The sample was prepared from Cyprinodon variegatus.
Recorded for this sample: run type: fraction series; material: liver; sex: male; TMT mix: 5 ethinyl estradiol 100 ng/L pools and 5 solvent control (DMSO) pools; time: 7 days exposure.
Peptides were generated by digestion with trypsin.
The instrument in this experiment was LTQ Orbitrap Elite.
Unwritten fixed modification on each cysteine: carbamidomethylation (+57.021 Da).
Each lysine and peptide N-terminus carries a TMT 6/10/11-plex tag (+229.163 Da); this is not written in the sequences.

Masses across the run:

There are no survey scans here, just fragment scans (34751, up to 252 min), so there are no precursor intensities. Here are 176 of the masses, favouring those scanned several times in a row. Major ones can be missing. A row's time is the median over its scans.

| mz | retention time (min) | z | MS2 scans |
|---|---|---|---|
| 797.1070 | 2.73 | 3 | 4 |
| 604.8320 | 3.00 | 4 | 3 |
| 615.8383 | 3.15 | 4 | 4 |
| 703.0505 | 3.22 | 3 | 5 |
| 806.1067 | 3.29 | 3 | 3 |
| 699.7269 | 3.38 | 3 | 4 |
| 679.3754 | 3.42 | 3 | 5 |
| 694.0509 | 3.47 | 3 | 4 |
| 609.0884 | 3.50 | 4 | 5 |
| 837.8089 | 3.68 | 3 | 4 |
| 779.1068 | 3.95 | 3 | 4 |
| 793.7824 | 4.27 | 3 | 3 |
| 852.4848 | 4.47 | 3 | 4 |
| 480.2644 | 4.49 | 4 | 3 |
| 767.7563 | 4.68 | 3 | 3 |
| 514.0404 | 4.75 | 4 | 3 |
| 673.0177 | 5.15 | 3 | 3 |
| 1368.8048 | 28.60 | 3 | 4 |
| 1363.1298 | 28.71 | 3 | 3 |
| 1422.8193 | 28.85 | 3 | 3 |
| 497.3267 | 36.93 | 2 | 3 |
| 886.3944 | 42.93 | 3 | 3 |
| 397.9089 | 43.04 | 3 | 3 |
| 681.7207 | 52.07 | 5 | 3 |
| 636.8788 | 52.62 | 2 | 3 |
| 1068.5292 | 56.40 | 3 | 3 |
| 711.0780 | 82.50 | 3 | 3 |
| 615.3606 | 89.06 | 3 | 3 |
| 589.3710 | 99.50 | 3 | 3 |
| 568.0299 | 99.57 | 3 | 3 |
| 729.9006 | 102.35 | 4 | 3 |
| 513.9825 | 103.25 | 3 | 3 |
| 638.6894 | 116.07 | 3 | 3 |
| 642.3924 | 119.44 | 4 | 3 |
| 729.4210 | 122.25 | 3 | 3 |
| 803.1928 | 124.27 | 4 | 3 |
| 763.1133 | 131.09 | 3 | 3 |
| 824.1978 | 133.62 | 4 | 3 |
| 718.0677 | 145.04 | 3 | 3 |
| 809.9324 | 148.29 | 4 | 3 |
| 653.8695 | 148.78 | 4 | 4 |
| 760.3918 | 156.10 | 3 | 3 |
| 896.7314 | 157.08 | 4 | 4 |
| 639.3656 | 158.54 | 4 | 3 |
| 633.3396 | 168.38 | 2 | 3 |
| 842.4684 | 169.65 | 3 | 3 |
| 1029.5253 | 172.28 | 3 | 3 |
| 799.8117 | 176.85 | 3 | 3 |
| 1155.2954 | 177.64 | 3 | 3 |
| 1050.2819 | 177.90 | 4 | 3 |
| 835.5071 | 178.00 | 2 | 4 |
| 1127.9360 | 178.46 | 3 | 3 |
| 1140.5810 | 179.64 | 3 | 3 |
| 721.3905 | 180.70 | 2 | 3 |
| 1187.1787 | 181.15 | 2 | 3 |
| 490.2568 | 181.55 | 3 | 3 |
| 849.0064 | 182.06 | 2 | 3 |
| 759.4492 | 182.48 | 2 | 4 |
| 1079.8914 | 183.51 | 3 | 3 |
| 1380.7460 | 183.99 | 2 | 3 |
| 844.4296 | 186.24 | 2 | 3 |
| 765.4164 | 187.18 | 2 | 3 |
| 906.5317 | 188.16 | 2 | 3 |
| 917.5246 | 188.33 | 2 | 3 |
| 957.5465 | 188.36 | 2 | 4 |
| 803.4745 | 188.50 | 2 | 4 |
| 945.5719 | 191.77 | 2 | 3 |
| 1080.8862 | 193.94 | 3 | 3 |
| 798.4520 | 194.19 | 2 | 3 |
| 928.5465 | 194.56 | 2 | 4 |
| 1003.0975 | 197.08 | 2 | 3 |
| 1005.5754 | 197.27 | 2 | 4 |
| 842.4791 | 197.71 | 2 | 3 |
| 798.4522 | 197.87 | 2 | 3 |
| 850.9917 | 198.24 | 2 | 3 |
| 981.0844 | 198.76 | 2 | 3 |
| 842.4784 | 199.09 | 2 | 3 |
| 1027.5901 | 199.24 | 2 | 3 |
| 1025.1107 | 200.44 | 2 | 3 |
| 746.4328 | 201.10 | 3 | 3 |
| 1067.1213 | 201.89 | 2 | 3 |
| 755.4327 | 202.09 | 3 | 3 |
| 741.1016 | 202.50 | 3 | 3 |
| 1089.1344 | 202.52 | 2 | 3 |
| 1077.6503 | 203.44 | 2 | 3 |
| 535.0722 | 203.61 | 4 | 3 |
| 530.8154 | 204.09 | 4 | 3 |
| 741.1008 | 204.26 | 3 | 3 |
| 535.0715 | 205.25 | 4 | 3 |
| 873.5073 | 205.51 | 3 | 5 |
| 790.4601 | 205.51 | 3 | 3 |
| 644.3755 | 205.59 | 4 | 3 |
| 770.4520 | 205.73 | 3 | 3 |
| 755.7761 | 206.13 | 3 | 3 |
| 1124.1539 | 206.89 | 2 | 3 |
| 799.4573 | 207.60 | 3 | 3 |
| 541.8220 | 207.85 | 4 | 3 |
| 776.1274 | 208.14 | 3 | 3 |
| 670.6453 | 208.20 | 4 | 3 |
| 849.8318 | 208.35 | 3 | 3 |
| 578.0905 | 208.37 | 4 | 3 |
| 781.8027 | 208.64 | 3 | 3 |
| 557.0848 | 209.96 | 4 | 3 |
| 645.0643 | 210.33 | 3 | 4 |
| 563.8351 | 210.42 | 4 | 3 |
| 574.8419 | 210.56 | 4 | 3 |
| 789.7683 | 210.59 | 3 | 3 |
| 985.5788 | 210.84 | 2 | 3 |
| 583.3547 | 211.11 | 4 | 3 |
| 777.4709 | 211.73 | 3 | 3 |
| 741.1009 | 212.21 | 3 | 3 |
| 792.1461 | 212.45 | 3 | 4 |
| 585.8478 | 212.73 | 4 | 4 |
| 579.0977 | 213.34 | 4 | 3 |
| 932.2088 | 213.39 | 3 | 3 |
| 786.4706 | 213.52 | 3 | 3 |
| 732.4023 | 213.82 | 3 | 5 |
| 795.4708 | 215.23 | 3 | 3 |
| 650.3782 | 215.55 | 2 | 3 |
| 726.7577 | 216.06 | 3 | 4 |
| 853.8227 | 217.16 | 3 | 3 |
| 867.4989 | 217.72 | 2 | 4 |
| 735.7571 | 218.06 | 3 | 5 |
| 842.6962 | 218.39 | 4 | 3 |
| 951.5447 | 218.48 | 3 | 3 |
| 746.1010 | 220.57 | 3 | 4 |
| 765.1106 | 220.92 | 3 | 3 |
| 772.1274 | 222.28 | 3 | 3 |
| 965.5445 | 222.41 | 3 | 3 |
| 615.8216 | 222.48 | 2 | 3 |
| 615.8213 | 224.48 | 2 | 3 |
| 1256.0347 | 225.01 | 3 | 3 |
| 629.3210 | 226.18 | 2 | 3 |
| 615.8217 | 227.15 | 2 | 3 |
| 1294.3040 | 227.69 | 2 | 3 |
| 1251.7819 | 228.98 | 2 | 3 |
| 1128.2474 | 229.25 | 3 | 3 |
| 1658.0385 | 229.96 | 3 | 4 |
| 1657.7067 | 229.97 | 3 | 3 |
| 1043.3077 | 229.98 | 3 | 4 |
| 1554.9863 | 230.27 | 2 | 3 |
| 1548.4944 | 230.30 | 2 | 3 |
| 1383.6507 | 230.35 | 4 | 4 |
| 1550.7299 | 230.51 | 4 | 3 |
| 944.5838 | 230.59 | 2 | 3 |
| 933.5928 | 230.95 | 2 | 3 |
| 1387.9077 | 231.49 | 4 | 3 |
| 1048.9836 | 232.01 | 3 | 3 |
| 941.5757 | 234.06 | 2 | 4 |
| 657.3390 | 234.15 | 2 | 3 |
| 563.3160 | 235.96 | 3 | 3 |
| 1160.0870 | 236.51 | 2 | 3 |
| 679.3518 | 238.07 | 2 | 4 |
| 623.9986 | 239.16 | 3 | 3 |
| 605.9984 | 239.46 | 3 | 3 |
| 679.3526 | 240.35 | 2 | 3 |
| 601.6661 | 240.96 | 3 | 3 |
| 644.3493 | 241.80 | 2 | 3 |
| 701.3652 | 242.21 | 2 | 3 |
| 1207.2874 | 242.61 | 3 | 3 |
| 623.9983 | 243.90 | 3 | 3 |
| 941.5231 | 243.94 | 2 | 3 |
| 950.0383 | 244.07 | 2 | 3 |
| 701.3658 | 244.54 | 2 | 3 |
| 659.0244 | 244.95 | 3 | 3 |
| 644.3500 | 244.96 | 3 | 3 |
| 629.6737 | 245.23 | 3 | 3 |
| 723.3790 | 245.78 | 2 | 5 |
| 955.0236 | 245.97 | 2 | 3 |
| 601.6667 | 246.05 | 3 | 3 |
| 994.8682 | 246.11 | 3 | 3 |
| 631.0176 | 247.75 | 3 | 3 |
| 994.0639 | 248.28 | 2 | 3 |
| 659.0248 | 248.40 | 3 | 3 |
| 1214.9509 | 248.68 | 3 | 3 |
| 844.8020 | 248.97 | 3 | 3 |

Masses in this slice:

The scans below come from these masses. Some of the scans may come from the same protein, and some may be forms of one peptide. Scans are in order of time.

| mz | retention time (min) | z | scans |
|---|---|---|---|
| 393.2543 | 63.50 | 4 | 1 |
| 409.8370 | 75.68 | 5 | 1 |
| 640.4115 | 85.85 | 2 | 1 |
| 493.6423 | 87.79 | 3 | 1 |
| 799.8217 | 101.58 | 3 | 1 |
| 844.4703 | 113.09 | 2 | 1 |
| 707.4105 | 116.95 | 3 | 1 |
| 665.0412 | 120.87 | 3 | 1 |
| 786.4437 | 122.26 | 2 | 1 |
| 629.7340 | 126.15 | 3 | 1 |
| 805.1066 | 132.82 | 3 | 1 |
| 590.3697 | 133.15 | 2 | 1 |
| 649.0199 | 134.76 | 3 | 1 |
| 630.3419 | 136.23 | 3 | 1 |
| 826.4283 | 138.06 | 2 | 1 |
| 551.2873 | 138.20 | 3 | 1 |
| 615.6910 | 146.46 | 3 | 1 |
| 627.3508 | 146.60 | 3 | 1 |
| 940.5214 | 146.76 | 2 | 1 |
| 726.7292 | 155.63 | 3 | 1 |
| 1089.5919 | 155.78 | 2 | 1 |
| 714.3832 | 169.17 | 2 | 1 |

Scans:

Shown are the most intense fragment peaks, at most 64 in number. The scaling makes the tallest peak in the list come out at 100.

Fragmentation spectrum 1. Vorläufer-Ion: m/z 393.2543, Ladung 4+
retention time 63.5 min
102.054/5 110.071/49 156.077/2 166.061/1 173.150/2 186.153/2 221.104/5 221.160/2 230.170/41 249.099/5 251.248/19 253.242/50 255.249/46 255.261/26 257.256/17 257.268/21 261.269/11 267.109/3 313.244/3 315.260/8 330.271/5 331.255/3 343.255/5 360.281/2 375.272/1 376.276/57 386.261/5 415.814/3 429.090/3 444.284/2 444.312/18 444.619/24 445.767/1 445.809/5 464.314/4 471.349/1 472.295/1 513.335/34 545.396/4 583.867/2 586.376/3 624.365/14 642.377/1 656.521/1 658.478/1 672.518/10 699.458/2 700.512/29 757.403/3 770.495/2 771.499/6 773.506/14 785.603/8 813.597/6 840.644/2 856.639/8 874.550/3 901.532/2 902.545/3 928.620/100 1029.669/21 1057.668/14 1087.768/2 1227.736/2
Ion assignments:
* 376.276 = y1
* 513.335 = y2
* 642.377 = y3
* 757.403 = y4
* 1227.736 = y6
* 343.255 = b1
* 700.512 = b2
* 813.597 = b3
* 928.620 = b4
* 1057.668 = b5
* 624.365 = y3-H2O
* 315.260 = a1
* 672.518 = a2
* 785.603 = a3
* 1029.669 = a5
* 249.099 = internal-EH-H2O
* 267.109 = internal-EH
* 471.349 = internal-KI
* 586.376 = internal-KID
* 102.054 = imm(E)
* 110.071 = imm(H)
* 230.170 = intact tag
Leading candidate: IKIDEHK (99%)
Protein: Cytochrome P450 2F5-like (A0A3Q2FQF3)

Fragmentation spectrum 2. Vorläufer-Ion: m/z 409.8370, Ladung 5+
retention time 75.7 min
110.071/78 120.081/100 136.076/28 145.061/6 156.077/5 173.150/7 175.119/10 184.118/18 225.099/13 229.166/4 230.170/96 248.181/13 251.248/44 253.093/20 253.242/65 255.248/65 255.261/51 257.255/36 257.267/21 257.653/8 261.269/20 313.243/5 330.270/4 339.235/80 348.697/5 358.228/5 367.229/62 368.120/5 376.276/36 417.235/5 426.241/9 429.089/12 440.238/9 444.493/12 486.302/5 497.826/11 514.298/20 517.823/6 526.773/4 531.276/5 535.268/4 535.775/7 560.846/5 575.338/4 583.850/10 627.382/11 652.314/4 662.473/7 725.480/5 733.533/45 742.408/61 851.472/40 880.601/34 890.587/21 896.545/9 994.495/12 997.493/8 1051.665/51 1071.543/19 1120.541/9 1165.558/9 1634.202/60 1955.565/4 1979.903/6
Ion assignments:
* 376.276 = y1
* 733.533 = y2
* 880.601 = y3
* 497.826 = y4^2
* 1051.665 = y5
* 583.850 = y6^2
* 367.229 = b1
* 184.118 = b1^2
* 514.298 = b2
* 257.653 = b2^2
* 627.382 = b3
* 742.408 = b4
* 440.238 = b5^2
* 994.495 = b6
* 1165.558 = b8
* 517.823 = y5-NH3^2
* 575.338 = y6-NH3^2
* 339.235 = a1
* 486.302 = a2
* 225.099 = internal-DH-CO
* 253.093 = internal-DH
* 368.120 = internal-DHN[Deamidated]
* 110.071 = imm(H)
* 120.081 = imm(F)
* 230.170 = intact tag
Leading candidate: HFLDHN[Deamidated]GNFKK (99%)
Protein: Cytochrome P450 2F5-like (A0A3Q2FQF3)

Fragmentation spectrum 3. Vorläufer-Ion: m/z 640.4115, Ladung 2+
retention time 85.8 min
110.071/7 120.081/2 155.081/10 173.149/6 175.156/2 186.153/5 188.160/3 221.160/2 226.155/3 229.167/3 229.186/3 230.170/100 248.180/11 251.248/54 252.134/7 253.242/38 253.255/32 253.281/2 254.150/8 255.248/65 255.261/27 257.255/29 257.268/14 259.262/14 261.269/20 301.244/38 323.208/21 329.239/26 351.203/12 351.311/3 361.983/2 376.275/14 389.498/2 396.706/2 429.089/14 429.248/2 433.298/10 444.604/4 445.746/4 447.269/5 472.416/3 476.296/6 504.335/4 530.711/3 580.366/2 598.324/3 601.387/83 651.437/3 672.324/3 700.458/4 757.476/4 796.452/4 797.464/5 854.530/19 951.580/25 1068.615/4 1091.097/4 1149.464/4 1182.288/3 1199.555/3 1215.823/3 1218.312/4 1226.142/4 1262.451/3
Ion assignments:
* 376.275 = y1
* 433.298 = y2
* 504.335 = y3
* 601.387 = y4
* 700.458 = y5
* 757.476 = y6
* 854.530 = y7
* 951.580 = y8
* 476.296 = y8^2
* 329.239 = b1
* 580.366 = b4
* 301.244 = a1
* 252.134 = internal-PPG
* 254.150 = internal-PGV
* 351.203 = internal-PPGV
* 230.170 = intact tag
Leading candidate: VPPGVPAGK (99%)
Protein: Collagen, type VI, alpha 1 (A0A3Q2E7W9)

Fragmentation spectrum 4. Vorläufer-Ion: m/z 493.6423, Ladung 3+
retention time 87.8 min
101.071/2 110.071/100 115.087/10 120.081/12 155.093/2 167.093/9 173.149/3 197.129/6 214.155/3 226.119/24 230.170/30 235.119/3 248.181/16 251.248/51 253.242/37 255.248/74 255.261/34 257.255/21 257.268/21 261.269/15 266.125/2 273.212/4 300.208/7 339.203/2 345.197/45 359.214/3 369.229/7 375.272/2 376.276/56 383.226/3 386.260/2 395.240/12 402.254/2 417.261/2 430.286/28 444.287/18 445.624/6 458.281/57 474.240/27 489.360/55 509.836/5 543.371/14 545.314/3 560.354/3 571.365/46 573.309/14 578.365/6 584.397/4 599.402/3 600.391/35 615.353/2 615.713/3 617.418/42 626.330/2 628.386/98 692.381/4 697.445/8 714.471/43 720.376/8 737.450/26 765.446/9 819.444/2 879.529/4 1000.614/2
Ion assignments:
* 376.276 = y1
* 489.360 = y2
* 617.418 = y3
* 714.471 = y4
* 345.197 = b1
* 458.281 = b2
* 571.365 = b3
* 628.386 = b4
* 765.446 = b5
* 383.226 = b5^2
* 600.391 = y3-NH3
* 697.445 = y4-NH3
* 430.286 = a2
* 543.371 = a3
* 737.450 = a5
* 226.119 = internal-PQ
* 235.119 = internal-HP
* 339.203 = internal-PQI
* 101.071 = imm(Q)
* 110.071 = imm(H)
* 230.170 = intact tag
Leading candidate: DLLGHPQIK (99%)
Protein: UDP-glucuronosyltransferase (A0A3Q2CS43)

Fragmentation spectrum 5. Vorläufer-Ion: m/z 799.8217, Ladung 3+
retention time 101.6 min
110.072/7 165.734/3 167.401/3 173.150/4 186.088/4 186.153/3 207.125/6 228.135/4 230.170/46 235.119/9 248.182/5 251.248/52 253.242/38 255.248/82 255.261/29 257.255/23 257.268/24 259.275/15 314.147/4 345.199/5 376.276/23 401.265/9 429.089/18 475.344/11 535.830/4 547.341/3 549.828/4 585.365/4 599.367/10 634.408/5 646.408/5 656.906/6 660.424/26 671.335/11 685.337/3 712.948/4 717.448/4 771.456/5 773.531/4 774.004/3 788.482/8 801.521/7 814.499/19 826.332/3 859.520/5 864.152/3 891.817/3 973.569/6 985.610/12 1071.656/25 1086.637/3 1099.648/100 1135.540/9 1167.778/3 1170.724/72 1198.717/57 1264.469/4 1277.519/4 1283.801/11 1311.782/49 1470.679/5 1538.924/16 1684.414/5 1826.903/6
Ion assignments:
* 376.276 = y1
* 475.344 = y2
* 660.424 = y4
* 788.482 = y5
* 859.520 = y6
* 973.569 = y7
* 1086.637 = y8
* 345.199 = b1
* 801.521 = b3
* 401.265 = b3^2
* 985.610 = b5
* 1099.648 = b6
* 1198.717 = b7
* 712.948 = b9^2
* 1538.924 = b10
* 771.456 = y5-NH3
* 773.531 = a3
* 1071.656 = a6
* 1170.724 = a7
* 314.147 = internal-NAQ
* 230.170 = intact tag
Leading candidate: DVKPSNVLINAQGQVK (99%)
Protein: a variant or close relative of mitogen-activated protein kinase kinase (A0A3Q2D6F7)

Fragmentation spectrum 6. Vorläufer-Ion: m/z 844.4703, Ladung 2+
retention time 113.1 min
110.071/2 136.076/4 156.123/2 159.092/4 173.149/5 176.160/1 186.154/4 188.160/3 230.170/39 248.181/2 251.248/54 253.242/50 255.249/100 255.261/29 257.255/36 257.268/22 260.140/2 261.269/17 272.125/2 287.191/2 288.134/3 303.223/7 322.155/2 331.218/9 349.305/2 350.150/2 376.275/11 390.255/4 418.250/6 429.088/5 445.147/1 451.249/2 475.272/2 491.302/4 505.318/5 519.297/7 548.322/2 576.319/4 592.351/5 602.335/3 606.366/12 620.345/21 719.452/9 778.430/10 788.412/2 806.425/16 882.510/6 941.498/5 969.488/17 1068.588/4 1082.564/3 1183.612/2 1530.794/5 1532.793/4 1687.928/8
Ion assignments:
* 376.275 = y1
* 505.318 = y2
* 606.366 = y3
* 719.452 = y4
* 882.510 = y5
* 1068.588 = y6
* 331.218 = b1
* 418.250 = b2
* 519.297 = b3
* 620.345 = b4
* 806.425 = b5
* 969.488 = b6
* 1082.564 = b7
* 1183.612 = b8
* 576.319 = y7-H2O^2
* 602.335 = b4-H2O
* 788.412 = b5-H2O
* 303.223 = a1
* 390.255 = a2
* 491.302 = a3
* 592.351 = a4
* 778.430 = a5
* 941.498 = a6
* 1687.928 = prec
* 136.076 = imm(Y)
* 159.092 = imm(W)
* 230.170 = intact tag
Leading candidate: TSTTWYITEK (99%)
Protein: UDP-glucuronosyltransferase (A0A3Q2CS43)

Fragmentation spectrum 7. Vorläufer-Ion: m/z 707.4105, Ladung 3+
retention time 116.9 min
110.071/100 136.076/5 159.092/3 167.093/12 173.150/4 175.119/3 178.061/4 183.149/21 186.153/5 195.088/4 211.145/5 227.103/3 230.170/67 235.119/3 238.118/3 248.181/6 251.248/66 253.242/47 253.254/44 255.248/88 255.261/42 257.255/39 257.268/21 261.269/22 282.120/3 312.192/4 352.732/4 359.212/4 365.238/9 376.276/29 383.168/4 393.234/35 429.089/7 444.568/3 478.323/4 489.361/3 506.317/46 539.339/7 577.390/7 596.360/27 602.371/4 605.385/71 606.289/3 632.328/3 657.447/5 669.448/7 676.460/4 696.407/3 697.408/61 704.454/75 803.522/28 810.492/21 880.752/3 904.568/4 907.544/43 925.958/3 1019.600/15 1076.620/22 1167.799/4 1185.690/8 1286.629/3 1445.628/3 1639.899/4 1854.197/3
Ion assignments:
* 376.276 = y1
* 539.339 = y2
* 596.360 = y3
* 697.408 = y4
* 810.492 = y5
* 907.544 = y6
* 393.234 = b1
* 506.317 = b2
* 605.385 = b3
* 704.454 = b4
* 803.522 = b5
* 904.568 = b6
* 1019.600 = b7
* 1076.620 = b8
* 365.238 = a1
* 478.323 = a2
* 577.390 = a3
* 676.460 = a4
* 167.093 = internal-GH-CO
* 183.149 = internal-PI-CO
* 195.088 = internal-GH
* 211.145 = internal-PI
* 235.119 = internal-HP
* 312.192 = internal-PIT
* 110.071 = imm(H)
* 136.076 = imm(Y)
* 230.170 = intact tag
Leading candidate: YIVVVTDGHPITGYK (99%)
Protein: Collagen, type VI, alpha 1 (A0A3Q2E7W9)

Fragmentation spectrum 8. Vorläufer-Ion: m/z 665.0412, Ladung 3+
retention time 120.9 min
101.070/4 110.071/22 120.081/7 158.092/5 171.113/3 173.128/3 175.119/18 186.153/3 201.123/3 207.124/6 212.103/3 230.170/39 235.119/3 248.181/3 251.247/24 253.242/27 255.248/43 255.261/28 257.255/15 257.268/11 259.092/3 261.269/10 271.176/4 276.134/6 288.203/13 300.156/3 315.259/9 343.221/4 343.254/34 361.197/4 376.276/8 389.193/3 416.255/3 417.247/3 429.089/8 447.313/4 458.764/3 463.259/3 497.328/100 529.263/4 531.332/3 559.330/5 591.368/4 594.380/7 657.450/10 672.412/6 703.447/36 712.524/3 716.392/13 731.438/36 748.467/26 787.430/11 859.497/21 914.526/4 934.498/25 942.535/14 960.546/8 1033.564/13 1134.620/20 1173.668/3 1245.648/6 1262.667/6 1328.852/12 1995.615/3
Ion assignments:
* 175.119 = y1
* 288.203 = y2
* 417.247 = y3
* 716.392 = y6
* 787.430 = y7
* 934.498 = y8
* 1033.564 = y9
* 1134.620 = y10
* 1262.667 = y11
* 343.254 = b1
* 497.328 = b3
* 594.380 = b4
* 731.438 = b5
* 859.497 = b6
* 960.546 = b7
* 158.092 = y1-NH3
* 271.176 = y2-NH3
* 529.263 = y4-NH3
* 1245.648 = y11-NH3
* 942.535 = b7-H2O
* 315.259 = a1
* 703.447 = a5
* 171.113 = internal-GI
* 173.128 = internal-TV-CO
* 201.123 = internal-TV
* 207.124 = internal-PH-CO
* 235.119 = internal-PH
* 259.092 = internal-EE
* 276.134 = internal-FAG
* 300.156 = internal-GIE
* 389.193 = internal-PGPH
* 101.070 = imm(Q)
* 110.071 = imm(H)
* 120.081 = imm(F)
* 230.170 = intact tag
Leading candidate: LPGPHQTVFAGIEEIR (99%)
Protein: Cytochrome P450 2F5-like (A0A3Q2FQF3)

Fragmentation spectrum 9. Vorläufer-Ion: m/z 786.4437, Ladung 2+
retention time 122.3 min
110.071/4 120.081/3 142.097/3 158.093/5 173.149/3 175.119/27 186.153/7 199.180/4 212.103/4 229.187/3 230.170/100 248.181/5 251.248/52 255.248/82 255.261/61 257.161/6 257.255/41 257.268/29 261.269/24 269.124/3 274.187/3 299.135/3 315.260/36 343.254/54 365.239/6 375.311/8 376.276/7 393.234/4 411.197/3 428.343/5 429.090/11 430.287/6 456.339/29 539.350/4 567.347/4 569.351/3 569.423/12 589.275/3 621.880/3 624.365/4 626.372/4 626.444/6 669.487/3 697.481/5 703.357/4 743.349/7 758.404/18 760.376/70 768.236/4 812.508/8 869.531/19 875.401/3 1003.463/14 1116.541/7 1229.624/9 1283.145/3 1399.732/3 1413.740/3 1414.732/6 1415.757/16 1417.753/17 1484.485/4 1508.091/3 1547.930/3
Ion assignments:
* 175.119 = y1
* 274.187 = y2
* 703.357 = y6
* 760.376 = y7
* 875.401 = y8
* 1003.463 = y10
* 1116.541 = y11
* 1229.624 = y12
* 343.254 = b1
* 456.339 = b2
* 569.423 = b3
* 626.444 = b4
* 697.481 = b5
* 812.508 = b6
* 869.531 = b7
* 158.093 = y1-NH3
* 257.161 = y2-NH3
* 589.275 = y5-NH3
* 743.349 = y7-NH3
* 315.260 = a1
* 428.343 = a2
* 669.487 = a5
* 269.124 = internal-GPN
* 299.135 = internal-PNS
* 230.170 = intact tag
Leading candidate: LLIGADGPNSMVR (99%)
Protein: Ubiquinone biosynthesis monooxygenase COQ6, mitochondrial (COQ6, A0A3Q2EKU4)

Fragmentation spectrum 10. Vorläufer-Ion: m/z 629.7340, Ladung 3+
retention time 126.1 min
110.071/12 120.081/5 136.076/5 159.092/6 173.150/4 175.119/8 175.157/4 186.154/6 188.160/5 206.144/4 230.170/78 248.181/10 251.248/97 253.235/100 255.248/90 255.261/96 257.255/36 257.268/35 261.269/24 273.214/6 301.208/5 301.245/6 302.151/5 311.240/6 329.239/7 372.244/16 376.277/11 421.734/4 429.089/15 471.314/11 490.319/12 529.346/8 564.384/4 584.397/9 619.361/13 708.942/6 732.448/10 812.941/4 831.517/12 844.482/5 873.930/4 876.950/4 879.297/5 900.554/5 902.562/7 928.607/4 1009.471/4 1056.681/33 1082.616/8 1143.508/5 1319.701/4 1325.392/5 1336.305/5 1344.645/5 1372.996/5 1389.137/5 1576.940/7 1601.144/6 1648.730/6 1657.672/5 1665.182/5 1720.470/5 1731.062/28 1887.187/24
Ion assignments:
* 376.277 = y1
* 490.319 = y3
* 619.361 = y4
* 732.448 = y5
* 831.517 = y6
* 708.942 = y9^2
* 301.208 = b1
* 372.244 = b2
* 471.314 = b3
* 584.397 = b4
* 1056.681 = b6
* 273.214 = a1
* 1887.187 = prec
* 230.170 = intact tag
Leading candidate: AAVLKDVLEGGK (90%)
Protein: 6-phosphogluconolactonase (A0A3Q2C665)

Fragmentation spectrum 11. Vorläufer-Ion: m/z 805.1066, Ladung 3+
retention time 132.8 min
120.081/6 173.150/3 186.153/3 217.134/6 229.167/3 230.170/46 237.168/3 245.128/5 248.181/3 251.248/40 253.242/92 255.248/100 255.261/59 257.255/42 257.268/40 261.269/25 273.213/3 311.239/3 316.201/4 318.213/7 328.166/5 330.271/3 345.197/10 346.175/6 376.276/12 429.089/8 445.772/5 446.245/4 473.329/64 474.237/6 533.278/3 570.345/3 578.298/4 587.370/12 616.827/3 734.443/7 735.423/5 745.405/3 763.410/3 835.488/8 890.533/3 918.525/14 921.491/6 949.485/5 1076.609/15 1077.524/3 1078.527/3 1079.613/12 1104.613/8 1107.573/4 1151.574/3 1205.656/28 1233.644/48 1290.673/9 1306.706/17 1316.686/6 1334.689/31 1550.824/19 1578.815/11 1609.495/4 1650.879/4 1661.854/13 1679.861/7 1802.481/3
Ion assignments:
* 376.276 = y1
* 473.329 = y2
* 237.168 = y2^2
* 587.370 = y3
* 734.443 = y4
* 835.488 = y5
* 1079.613 = y7
* 345.197 = b1
* 474.237 = b2
* 918.525 = b4
* 1104.613 = b5
* 1233.644 = b6
* 1334.689 = b7
* 1578.815 = b9
* 1679.861 = b10
* 570.345 = y3-NH3
* 1316.686 = b7-H2O
* 1661.854 = b10-H2O
* 446.245 = a2
* 533.278 = a3
* 890.533 = a4
* 1076.609 = a5
* 1205.656 = a6
* 1306.706 = a7
* 1550.824 = a9
* 328.166 = internal-TPF-H2O
* 346.175 = internal-TPF
* 120.081 = imm(F)
* 230.170 = intact tag
Leading candidate: DESKWETPFTFNPK (99%)
Protein: Cytochrome P450 2F5-like (A0A3Q2FQF3)

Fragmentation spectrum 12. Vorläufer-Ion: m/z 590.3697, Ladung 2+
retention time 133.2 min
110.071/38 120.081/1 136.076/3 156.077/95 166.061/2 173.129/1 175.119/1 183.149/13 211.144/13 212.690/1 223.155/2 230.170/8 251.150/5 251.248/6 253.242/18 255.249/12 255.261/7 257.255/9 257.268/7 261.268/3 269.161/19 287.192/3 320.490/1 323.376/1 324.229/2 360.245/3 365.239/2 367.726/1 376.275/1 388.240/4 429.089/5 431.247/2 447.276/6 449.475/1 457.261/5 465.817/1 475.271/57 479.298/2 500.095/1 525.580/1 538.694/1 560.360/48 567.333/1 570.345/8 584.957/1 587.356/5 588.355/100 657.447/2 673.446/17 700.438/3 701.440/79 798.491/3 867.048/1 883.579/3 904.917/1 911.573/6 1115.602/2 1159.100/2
Ion assignments:
* 156.077 = y1
* 269.161 = y2
* 479.298 = y4
* 447.276 = y8^2
* 287.192 = b1
* 388.240 = b2
* 475.271 = b3
* 588.355 = b4
* 701.440 = b5
* 798.491 = b6
* 911.573 = b7
* 251.150 = y2-H2O
* 457.261 = b3-H2O
* 570.345 = b4-H2O
* 360.245 = a2
* 560.360 = a4
* 673.446 = a5
* 883.579 = a7
* 183.149 = internal-IP-CO
* 211.144 = internal-IP
* 324.229 = internal-IIP
* 110.071 = imm(H)
* 230.170 = intact tag
Leading candidate: GTSIIPLLH (99%)
Protein: Cytochrome P450 2F5-like (A0A3Q2FQF3)

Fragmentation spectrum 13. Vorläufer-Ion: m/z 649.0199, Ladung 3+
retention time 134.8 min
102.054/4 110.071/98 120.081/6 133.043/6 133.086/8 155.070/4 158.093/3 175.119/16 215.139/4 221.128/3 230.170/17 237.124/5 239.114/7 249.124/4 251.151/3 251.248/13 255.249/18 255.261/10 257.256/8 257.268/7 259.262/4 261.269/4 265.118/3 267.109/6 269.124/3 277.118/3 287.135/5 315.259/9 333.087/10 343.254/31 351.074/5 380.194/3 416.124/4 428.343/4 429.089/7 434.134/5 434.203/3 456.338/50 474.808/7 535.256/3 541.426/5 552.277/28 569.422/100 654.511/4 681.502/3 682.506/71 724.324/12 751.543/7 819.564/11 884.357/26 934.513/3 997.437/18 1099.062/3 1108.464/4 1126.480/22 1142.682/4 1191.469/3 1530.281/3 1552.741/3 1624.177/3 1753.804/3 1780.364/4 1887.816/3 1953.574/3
Ion assignments:
* 175.119 = y1
* 552.277 = y4
* 724.324 = y6
* 884.357 = y7
* 997.437 = y8
* 1126.480 = y9
* 343.254 = b1
* 456.338 = b2
* 569.422 = b3
* 682.506 = b4
* 819.564 = b5
* 474.808 = b6^2
* 158.093 = y1-NH3
* 287.135 = y2-NH3
* 434.203 = y3-NH3
* 535.256 = y4-NH3
* 1108.464 = y9-H2O
* 315.259 = a1
* 428.343 = a2
* 541.426 = a3
* 654.511 = a4
* 221.128 = internal-TF-CO
* 239.114 = internal-HE-CO
* 249.124 = internal-TF
* 251.151 = internal-LH
* 267.109 = internal-HE
* 277.118 = internal-FE
* 333.087 = internal-CGD
* 380.194 = internal-LHE
* 434.134 = internal-CGDT
* 102.054 = imm(E)
* 110.071 = imm(H)
* 120.081 = imm(F)
* 133.043 = imm(C(cam))
* 230.170 = intact tag
Leading candidate: IILLHEICGDTFER (99%)
Protein: UDP-glucuronosyltransferase (A0A3Q2CS43)

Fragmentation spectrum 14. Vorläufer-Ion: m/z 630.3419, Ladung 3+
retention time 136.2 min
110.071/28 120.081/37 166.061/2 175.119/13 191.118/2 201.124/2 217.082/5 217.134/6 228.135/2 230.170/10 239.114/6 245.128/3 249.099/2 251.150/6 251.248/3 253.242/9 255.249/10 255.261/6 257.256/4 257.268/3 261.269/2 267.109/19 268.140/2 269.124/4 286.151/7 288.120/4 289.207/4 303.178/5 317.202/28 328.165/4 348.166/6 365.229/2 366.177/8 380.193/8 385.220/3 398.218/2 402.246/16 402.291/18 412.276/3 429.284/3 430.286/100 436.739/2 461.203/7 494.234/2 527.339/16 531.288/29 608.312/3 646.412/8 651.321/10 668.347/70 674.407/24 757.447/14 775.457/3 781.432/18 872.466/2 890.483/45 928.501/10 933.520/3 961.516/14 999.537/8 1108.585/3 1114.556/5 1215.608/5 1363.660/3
Ion assignments:
* 175.119 = y1
* 303.178 = y2
* 402.246 = y3
* 531.288 = y4
* 668.347 = y5
* 781.432 = y6
* 928.501 = y7
* 999.537 = y8
* 1114.556 = y9
* 1215.608 = y10
* 608.312 = y10^2
* 317.202 = b1
* 430.286 = b2
* 527.339 = b3
* 674.407 = b4
* 775.457 = b5
* 890.483 = b6
* 961.516 = b7
* 1108.585 = b8
* 286.151 = y2-NH3
* 385.220 = y3-NH3
* 651.321 = y5-NH3
* 412.276 = b2-H2O
* 757.447 = b5-H2O
* 872.466 = b6-H2O
* 289.207 = a1
* 402.291 = a2
* 646.412 = a4
* 933.520 = a7
* 217.082 = internal-TD
* 217.134 = internal-PF-CO
* 228.135 = internal-VQ
* 239.114 = internal-HE-CO
* 245.128 = internal-PF
* 249.099 = internal-HE-H2O
* 251.150 = internal-IH
* 267.109 = internal-HE
* 288.120 = internal-TDA
* 348.166 = internal-HEV-H2O
* 366.177 = internal-HEV
* 380.193 = internal-IHE
* 398.218 = internal-FIH
* 461.203 = internal-PFTD
* 494.234 = internal-HEVQ
* 110.071 = imm(H)
* 120.081 = imm(F)
* 230.170 = intact tag
Leading candidate: SLPFTDAFIHEVQR (99%)
Protein: Cytochrome P450 2F5-like (A0A3Q2FQF3)

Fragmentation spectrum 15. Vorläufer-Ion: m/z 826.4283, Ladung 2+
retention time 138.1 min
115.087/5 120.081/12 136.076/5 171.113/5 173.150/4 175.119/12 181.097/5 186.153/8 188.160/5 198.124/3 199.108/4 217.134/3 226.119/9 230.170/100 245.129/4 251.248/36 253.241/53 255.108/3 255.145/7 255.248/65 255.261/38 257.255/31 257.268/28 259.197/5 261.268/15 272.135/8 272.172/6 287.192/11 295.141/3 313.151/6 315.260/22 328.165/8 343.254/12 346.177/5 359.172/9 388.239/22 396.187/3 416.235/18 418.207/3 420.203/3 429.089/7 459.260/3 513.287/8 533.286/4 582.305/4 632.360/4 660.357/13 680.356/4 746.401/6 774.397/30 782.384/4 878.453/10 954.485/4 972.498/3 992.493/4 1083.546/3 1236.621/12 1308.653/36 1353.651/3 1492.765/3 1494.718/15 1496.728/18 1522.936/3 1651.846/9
Ion assignments:
* 175.119 = y1
* 420.203 = y3
* 533.286 = y4
* 680.356 = y5
* 878.453 = y7
* 992.493 = y8
* 1236.621 = y10
* 287.192 = b1
* 416.235 = b2
* 513.287 = b3
* 660.357 = b4
* 774.397 = b5
* 972.498 = b7
* 272.135 = y2-NH3
* 954.485 = b7-H2O
* 259.197 = a1
* 388.239 = a2
* 632.360 = a4
* 746.401 = a5
* 1651.846 = prec
* 295.141 = internal-NPT-H2O
* 313.151 = internal-NPT
* 328.165 = internal-PTF-H2O
* 346.177 = internal-PTF
* 359.172 = internal-PFN
* 459.260 = internal-PTFL
* 120.081 = imm(F)
* 230.170 = intact tag
Leading candidate: GEPFNPTFLMNR (99%)
Protein: Cytochrome P450 2F5-like (A0A3Q2FQF3)

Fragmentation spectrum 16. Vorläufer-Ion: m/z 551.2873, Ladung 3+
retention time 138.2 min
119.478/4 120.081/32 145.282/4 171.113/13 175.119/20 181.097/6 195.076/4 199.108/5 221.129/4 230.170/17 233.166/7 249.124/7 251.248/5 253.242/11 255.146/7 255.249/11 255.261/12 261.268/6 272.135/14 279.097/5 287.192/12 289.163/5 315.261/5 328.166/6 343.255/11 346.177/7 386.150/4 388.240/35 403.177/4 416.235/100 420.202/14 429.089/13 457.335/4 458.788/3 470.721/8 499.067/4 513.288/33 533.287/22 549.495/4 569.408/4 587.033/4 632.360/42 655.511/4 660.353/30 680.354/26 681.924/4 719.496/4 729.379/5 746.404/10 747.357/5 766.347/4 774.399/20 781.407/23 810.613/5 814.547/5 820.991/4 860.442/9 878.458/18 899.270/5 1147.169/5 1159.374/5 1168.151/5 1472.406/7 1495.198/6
Same neutral mass as scan 15, in a different charge state and at about the same time. Shared peaks include scan 15's b3, b4, b5, y1, y3, y4, y5 and y7.
Ion assignments:
* 175.119 = y1
* 289.163 = y2
* 420.202 = y3
* 533.287 = y4
* 680.354 = y5
* 781.407 = y6
* 878.458 = y7
* 287.192 = b1
* 416.235 = b2
* 513.288 = b3
* 660.353 = b4
* 774.399 = b5
* 272.135 = y2-NH3
* 403.177 = y3-NH3
* 860.442 = y7-H2O
* 388.240 = a2
* 632.360 = a4
* 746.404 = a5
* 171.113 = internal-PT-CO
* 181.097 = internal-PT-H2O
* 199.108 = internal-PT
* 221.129 = internal-TF-CO
* 249.124 = internal-TF
* 328.166 = internal-PTF-H2O
* 346.177 = internal-PTF
* 120.081 = imm(F)
* 230.170 = intact tag
Leading candidate: GEPFNPTFLMNR (99%)
Protein: Cytochrome P450 2F5-like (A0A3Q2FQF3)

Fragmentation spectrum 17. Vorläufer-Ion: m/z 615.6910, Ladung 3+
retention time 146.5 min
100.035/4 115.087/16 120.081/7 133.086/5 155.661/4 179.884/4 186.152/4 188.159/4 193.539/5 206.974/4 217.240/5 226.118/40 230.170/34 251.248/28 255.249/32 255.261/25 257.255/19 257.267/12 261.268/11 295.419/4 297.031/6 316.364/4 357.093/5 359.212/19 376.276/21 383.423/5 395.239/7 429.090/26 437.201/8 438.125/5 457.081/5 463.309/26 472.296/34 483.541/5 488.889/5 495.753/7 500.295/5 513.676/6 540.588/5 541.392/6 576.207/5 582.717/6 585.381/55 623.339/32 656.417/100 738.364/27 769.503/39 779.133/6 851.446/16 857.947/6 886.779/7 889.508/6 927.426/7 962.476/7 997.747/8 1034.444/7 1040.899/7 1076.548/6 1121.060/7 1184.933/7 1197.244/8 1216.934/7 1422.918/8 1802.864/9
Ion assignments:
* 376.276 = y1
* 463.309 = y2
* 623.339 = y3
* 738.364 = y4
* 851.446 = y5
* 359.212 = b1
* 472.296 = b2
* 585.381 = b3
* 656.417 = b4
* 769.503 = b5
* 962.476 = y6-NH3
* 226.118 = internal-PQ
* 230.170 = intact tag
Leading candidate: ELLALPQLDCSK (99%)
Protein: 6-phosphogluconolactonase (A0A3Q2C665)

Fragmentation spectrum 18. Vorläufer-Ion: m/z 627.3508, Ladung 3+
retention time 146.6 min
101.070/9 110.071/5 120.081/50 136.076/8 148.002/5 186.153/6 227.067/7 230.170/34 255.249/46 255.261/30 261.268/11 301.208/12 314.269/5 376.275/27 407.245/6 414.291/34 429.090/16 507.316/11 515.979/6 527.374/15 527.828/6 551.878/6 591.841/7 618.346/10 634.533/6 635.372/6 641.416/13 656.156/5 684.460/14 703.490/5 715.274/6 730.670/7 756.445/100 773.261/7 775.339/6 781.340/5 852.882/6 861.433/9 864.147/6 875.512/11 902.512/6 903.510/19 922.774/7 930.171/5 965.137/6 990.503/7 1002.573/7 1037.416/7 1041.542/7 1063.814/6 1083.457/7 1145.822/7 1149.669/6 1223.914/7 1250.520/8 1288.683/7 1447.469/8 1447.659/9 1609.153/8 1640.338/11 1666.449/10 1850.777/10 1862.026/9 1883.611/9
Ion assignments:
* 376.275 = y1
* 507.316 = y2
* 635.372 = y3
* 301.208 = b1
* 414.291 = b2
* 527.374 = b3
* 641.416 = b4
* 756.445 = b5
* 903.510 = b6
* 1002.573 = b7
* 618.346 = y3-NH3
* 861.433 = y5-NH3
* 875.512 = a6
* 101.070 = imm(Q)
* 120.081 = imm(F)
* 230.170 = intact tag
Leading candidate: ALLNDFVQDQMK (99%)
Protein: UDP-glucuronosyltransferase (A0A3Q2CS43)

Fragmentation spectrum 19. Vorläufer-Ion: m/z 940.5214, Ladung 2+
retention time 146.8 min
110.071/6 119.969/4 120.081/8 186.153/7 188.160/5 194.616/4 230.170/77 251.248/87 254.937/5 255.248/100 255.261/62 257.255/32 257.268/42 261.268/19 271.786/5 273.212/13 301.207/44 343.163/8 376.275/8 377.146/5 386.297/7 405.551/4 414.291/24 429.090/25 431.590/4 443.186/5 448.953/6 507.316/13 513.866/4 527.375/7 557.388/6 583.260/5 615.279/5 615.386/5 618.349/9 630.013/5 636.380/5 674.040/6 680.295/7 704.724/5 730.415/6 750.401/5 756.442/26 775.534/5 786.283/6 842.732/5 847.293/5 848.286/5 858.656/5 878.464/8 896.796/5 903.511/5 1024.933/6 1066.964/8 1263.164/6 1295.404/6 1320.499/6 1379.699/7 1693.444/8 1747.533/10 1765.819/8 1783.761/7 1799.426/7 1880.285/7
Same neutral mass as scan 18, at another charge and at about the same time. Shared peaks include that scan's b1, b2, b3, b5, b6, y1 and y2.
Ion assignments:
* 376.275 = y1
* 507.316 = y2
* 750.401 = y4
* 878.464 = y5
* 301.207 = b1
* 414.291 = b2
* 527.375 = b3
* 756.442 = b5
* 903.511 = b6
* 618.349 = y3-NH3
* 273.212 = a1
* 386.297 = a2
* 343.163 = internal-LND
* 377.146 = internal-NDF
* 120.081 = imm(F)
* 230.170 = intact tag
Leading candidate: ALLNDFVQDQMK (99%)
Protein: UDP-glucuronosyltransferase (A0A3Q2CS43)

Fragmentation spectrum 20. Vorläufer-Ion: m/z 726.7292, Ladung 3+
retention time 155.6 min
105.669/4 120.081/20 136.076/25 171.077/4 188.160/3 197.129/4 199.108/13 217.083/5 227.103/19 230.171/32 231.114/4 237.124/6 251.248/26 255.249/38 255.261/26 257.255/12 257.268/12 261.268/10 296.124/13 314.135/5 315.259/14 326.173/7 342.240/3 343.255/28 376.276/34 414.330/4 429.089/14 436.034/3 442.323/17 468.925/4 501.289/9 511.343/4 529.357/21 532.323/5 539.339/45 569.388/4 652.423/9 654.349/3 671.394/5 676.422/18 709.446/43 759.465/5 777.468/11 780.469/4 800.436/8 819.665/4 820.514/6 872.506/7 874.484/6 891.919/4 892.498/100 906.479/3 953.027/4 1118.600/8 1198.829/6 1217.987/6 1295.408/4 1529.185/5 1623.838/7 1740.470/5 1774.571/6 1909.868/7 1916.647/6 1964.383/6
Ion assignments:
* 376.276 = y1
* 539.339 = y2
* 652.423 = y3
* 709.446 = y4
* 872.506 = y5
* 343.255 = b1
* 442.323 = b2
* 529.357 = b3
* 676.422 = b4
* 777.468 = b5
* 892.498 = b6
* 1118.600 = b8
* 511.343 = b3-H2O
* 759.465 = b5-H2O
* 874.484 = b6-H2O
* 315.259 = a1
* 414.330 = a2
* 199.108 = internal-PE-CO
* 217.083 = internal-TD
* 227.103 = internal-PE
* 296.124 = internal-TDP-H2O
* 314.135 = internal-TDP
* 120.081 = imm(F)
* 136.076 = imm(Y)
* 230.171 = intact tag
Leading candidate: LVSFTDPESTYGLYK (99%)
Protein: 6-phosphogluconolactonase (A0A3Q2C665)

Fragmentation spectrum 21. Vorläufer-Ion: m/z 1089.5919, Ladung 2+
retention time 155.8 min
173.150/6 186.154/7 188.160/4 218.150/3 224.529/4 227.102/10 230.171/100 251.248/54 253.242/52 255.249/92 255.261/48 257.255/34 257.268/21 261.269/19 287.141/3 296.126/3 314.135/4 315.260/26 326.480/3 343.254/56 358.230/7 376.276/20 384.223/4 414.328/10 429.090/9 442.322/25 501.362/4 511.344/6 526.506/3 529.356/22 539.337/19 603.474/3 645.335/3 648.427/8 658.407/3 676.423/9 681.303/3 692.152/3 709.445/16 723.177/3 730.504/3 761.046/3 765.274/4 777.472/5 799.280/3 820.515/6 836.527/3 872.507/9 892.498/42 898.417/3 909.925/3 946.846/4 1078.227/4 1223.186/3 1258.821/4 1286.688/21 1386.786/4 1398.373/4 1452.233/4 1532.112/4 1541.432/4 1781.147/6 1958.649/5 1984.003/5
The same neutral mass as scan 20, at another charge and at about the same time. Shared peaks include that scan's b3, b4, b5, b6, y1, y2, y4 and y5.
Ion assignments:
* 376.276 = y1
* 539.337 = y2
* 709.445 = y4
* 872.507 = y5
* 1286.688 = y9
* 343.254 = b1
* 442.322 = b2
* 529.356 = b3
* 676.423 = b4
* 777.472 = b5
* 892.498 = b6
* 511.344 = b3-H2O
* 658.407 = b4-H2O
* 315.260 = a1
* 414.328 = a2
* 501.362 = a3
* 648.427 = a4
* 296.126 = internal-TDP-H2O
* 314.135 = internal-TDP
* 230.171 = intact tag
Leading candidate: LVSFTDPESTYGLYK (99%)
Protein: 6-phosphogluconolactonase (A0A3Q2C665)

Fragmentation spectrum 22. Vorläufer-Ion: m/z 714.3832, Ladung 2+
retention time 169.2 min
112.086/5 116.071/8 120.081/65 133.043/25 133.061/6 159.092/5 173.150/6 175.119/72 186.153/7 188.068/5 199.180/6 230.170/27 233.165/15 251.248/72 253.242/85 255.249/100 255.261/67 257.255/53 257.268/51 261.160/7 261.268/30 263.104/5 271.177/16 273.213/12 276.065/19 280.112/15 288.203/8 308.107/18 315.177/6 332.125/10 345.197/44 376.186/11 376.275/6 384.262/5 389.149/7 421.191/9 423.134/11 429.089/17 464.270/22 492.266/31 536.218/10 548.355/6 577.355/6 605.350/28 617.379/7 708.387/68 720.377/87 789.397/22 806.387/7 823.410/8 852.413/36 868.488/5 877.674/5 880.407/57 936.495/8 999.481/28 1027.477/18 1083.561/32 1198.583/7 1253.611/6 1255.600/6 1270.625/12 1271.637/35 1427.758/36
Ion assignments:
* 175.119 = y1
* 288.203 = y2
* 548.355 = y4
* 708.387 = y5
* 823.410 = y6
* 936.495 = y7
* 1083.561 = y8
* 345.197 = b1
* 492.266 = b2
* 605.350 = b3
* 720.377 = b4
* 880.407 = b5
* 1027.477 = b6
* 271.177 = y2-NH3
* 384.262 = y3-NH3
* 806.387 = y6-NH3
* 464.270 = a2
* 577.355 = a3
* 852.413 = a5
* 999.481 = a6
* 1427.758 = prec
* 376.186 = internal-FID
* 389.149 = internal-IDC
* 421.191 = internal-CFL
* 423.134 = internal-DCF
* 536.218 = internal-FIDC
* 112.086 = imm(R-NH3)
* 120.081 = imm(F)
* 133.043 = imm(C(cam))
* 230.170 = intact tag
Leading candidate: DFIDCFLIR (99%)
Protein: Cytochrome P450 2F5-like (A0A3Q2FQF3)

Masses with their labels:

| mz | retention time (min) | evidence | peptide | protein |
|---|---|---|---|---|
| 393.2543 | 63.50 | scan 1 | IKIDEHK | Cytochrome P450 2F5-like (A0A3Q2FQF3) |
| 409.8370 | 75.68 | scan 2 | HFLDHN[Deamidated]GNFKK | Cytochrome P450 2F5-like (A0A3Q2FQF3) |
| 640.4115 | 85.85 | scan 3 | VPPGVPAGK | Collagen, type VI, alpha 1 (A0A3Q2E7W9) |
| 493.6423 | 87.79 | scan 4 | DLLGHPQIK | UDP-glucuronosyltransferase (A0A3Q2CS43) |
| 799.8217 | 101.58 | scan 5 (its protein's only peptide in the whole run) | DVKPSNVLINAQGQVK | a variant or close relative of mitogen-activated protein kinase kinase (A0A3Q2D6F7) (rests on one peptide) |
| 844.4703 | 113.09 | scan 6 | TSTTWYITEK | UDP-glucuronosyltransferase (A0A3Q2CS43) |
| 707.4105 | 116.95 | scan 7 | YIVVVTDGHPITGYK | Collagen, type VI, alpha 1 (A0A3Q2E7W9) |
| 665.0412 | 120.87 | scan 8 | LPGPHQTVFAGIEEIR | Cytochrome P450 2F5-like (A0A3Q2FQF3) |
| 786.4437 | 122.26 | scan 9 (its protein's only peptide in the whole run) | LLIGADGPNSMVR | COQ6 (rests on one peptide) |
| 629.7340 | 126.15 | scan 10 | AAVLKDVLEGGK | 6-phosphogluconolactonase (A0A3Q2C665) |
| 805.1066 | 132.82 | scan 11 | DESKWETPFTFNPK | Cytochrome P450 2F5-like (A0A3Q2FQF3) |
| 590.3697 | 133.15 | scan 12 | GTSIIPLLH | Cytochrome P450 2F5-like (A0A3Q2FQF3) |
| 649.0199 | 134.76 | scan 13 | IILLHEICGDTFER | UDP-glucuronosyltransferase (A0A3Q2CS43) |
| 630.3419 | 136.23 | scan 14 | SLPFTDAFIHEVQR | Cytochrome P450 2F5-like (A0A3Q2FQF3) |
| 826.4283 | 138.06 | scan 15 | GEPFNPTFLMNR | Cytochrome P450 2F5-like (A0A3Q2FQF3) |
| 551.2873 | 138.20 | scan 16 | GEPFNPTFLMNR | Cytochrome P450 2F5-like (A0A3Q2FQF3) |
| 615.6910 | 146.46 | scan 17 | ELLALPQLDCSK | 6-phosphogluconolactonase (A0A3Q2C665) |
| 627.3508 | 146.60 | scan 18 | ALLNDFVQDQMK | UDP-glucuronosyltransferase (A0A3Q2CS43) |
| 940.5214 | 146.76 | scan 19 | ALLNDFVQDQMK | UDP-glucuronosyltransferase (A0A3Q2CS43) |
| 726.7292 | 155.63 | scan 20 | LVSFTDPESTYGLYK | 6-phosphogluconolactonase (A0A3Q2C665) |
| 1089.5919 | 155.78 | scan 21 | LVSFTDPESTYGLYK | 6-phosphogluconolactonase (A0A3Q2C665) |
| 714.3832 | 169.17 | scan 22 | DFIDCFLIR | Cytochrome P450 2F5-like (A0A3Q2FQF3) |

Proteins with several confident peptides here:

- Scans 1, 2, 8, 11, 12, 14, 15, 16 and 22: 8 peptides of Cytochrome P450 2F5-like (A0A3Q2FQF3). These scans cover residues 161-172, 226-241, 246-252, 262-270, 344-357, 384-392 and 397-421 of its 490 residues.
- Scans 3 and 7: 2 peptides of Collagen, type VI, alpha 1 (A0A3Q2E7W9). These scans cover residues 130-144 and 846-854 of its 944 residues.
- Scans 4, 6, 13, 18 and 19: 4 peptides of UDP-glucuronosyltransferase (A0A3Q2CS43). These scans cover residues 64-73, 90-101, 366-374 and 419-432 of its 533 residues.
- Scans 10, 17, 20 and 21: 3 peptides of 6-phosphogluconolactonase (A0A3Q2C665). These scans cover residues 53-64, 74-88 and 201-212 of its 253 residues.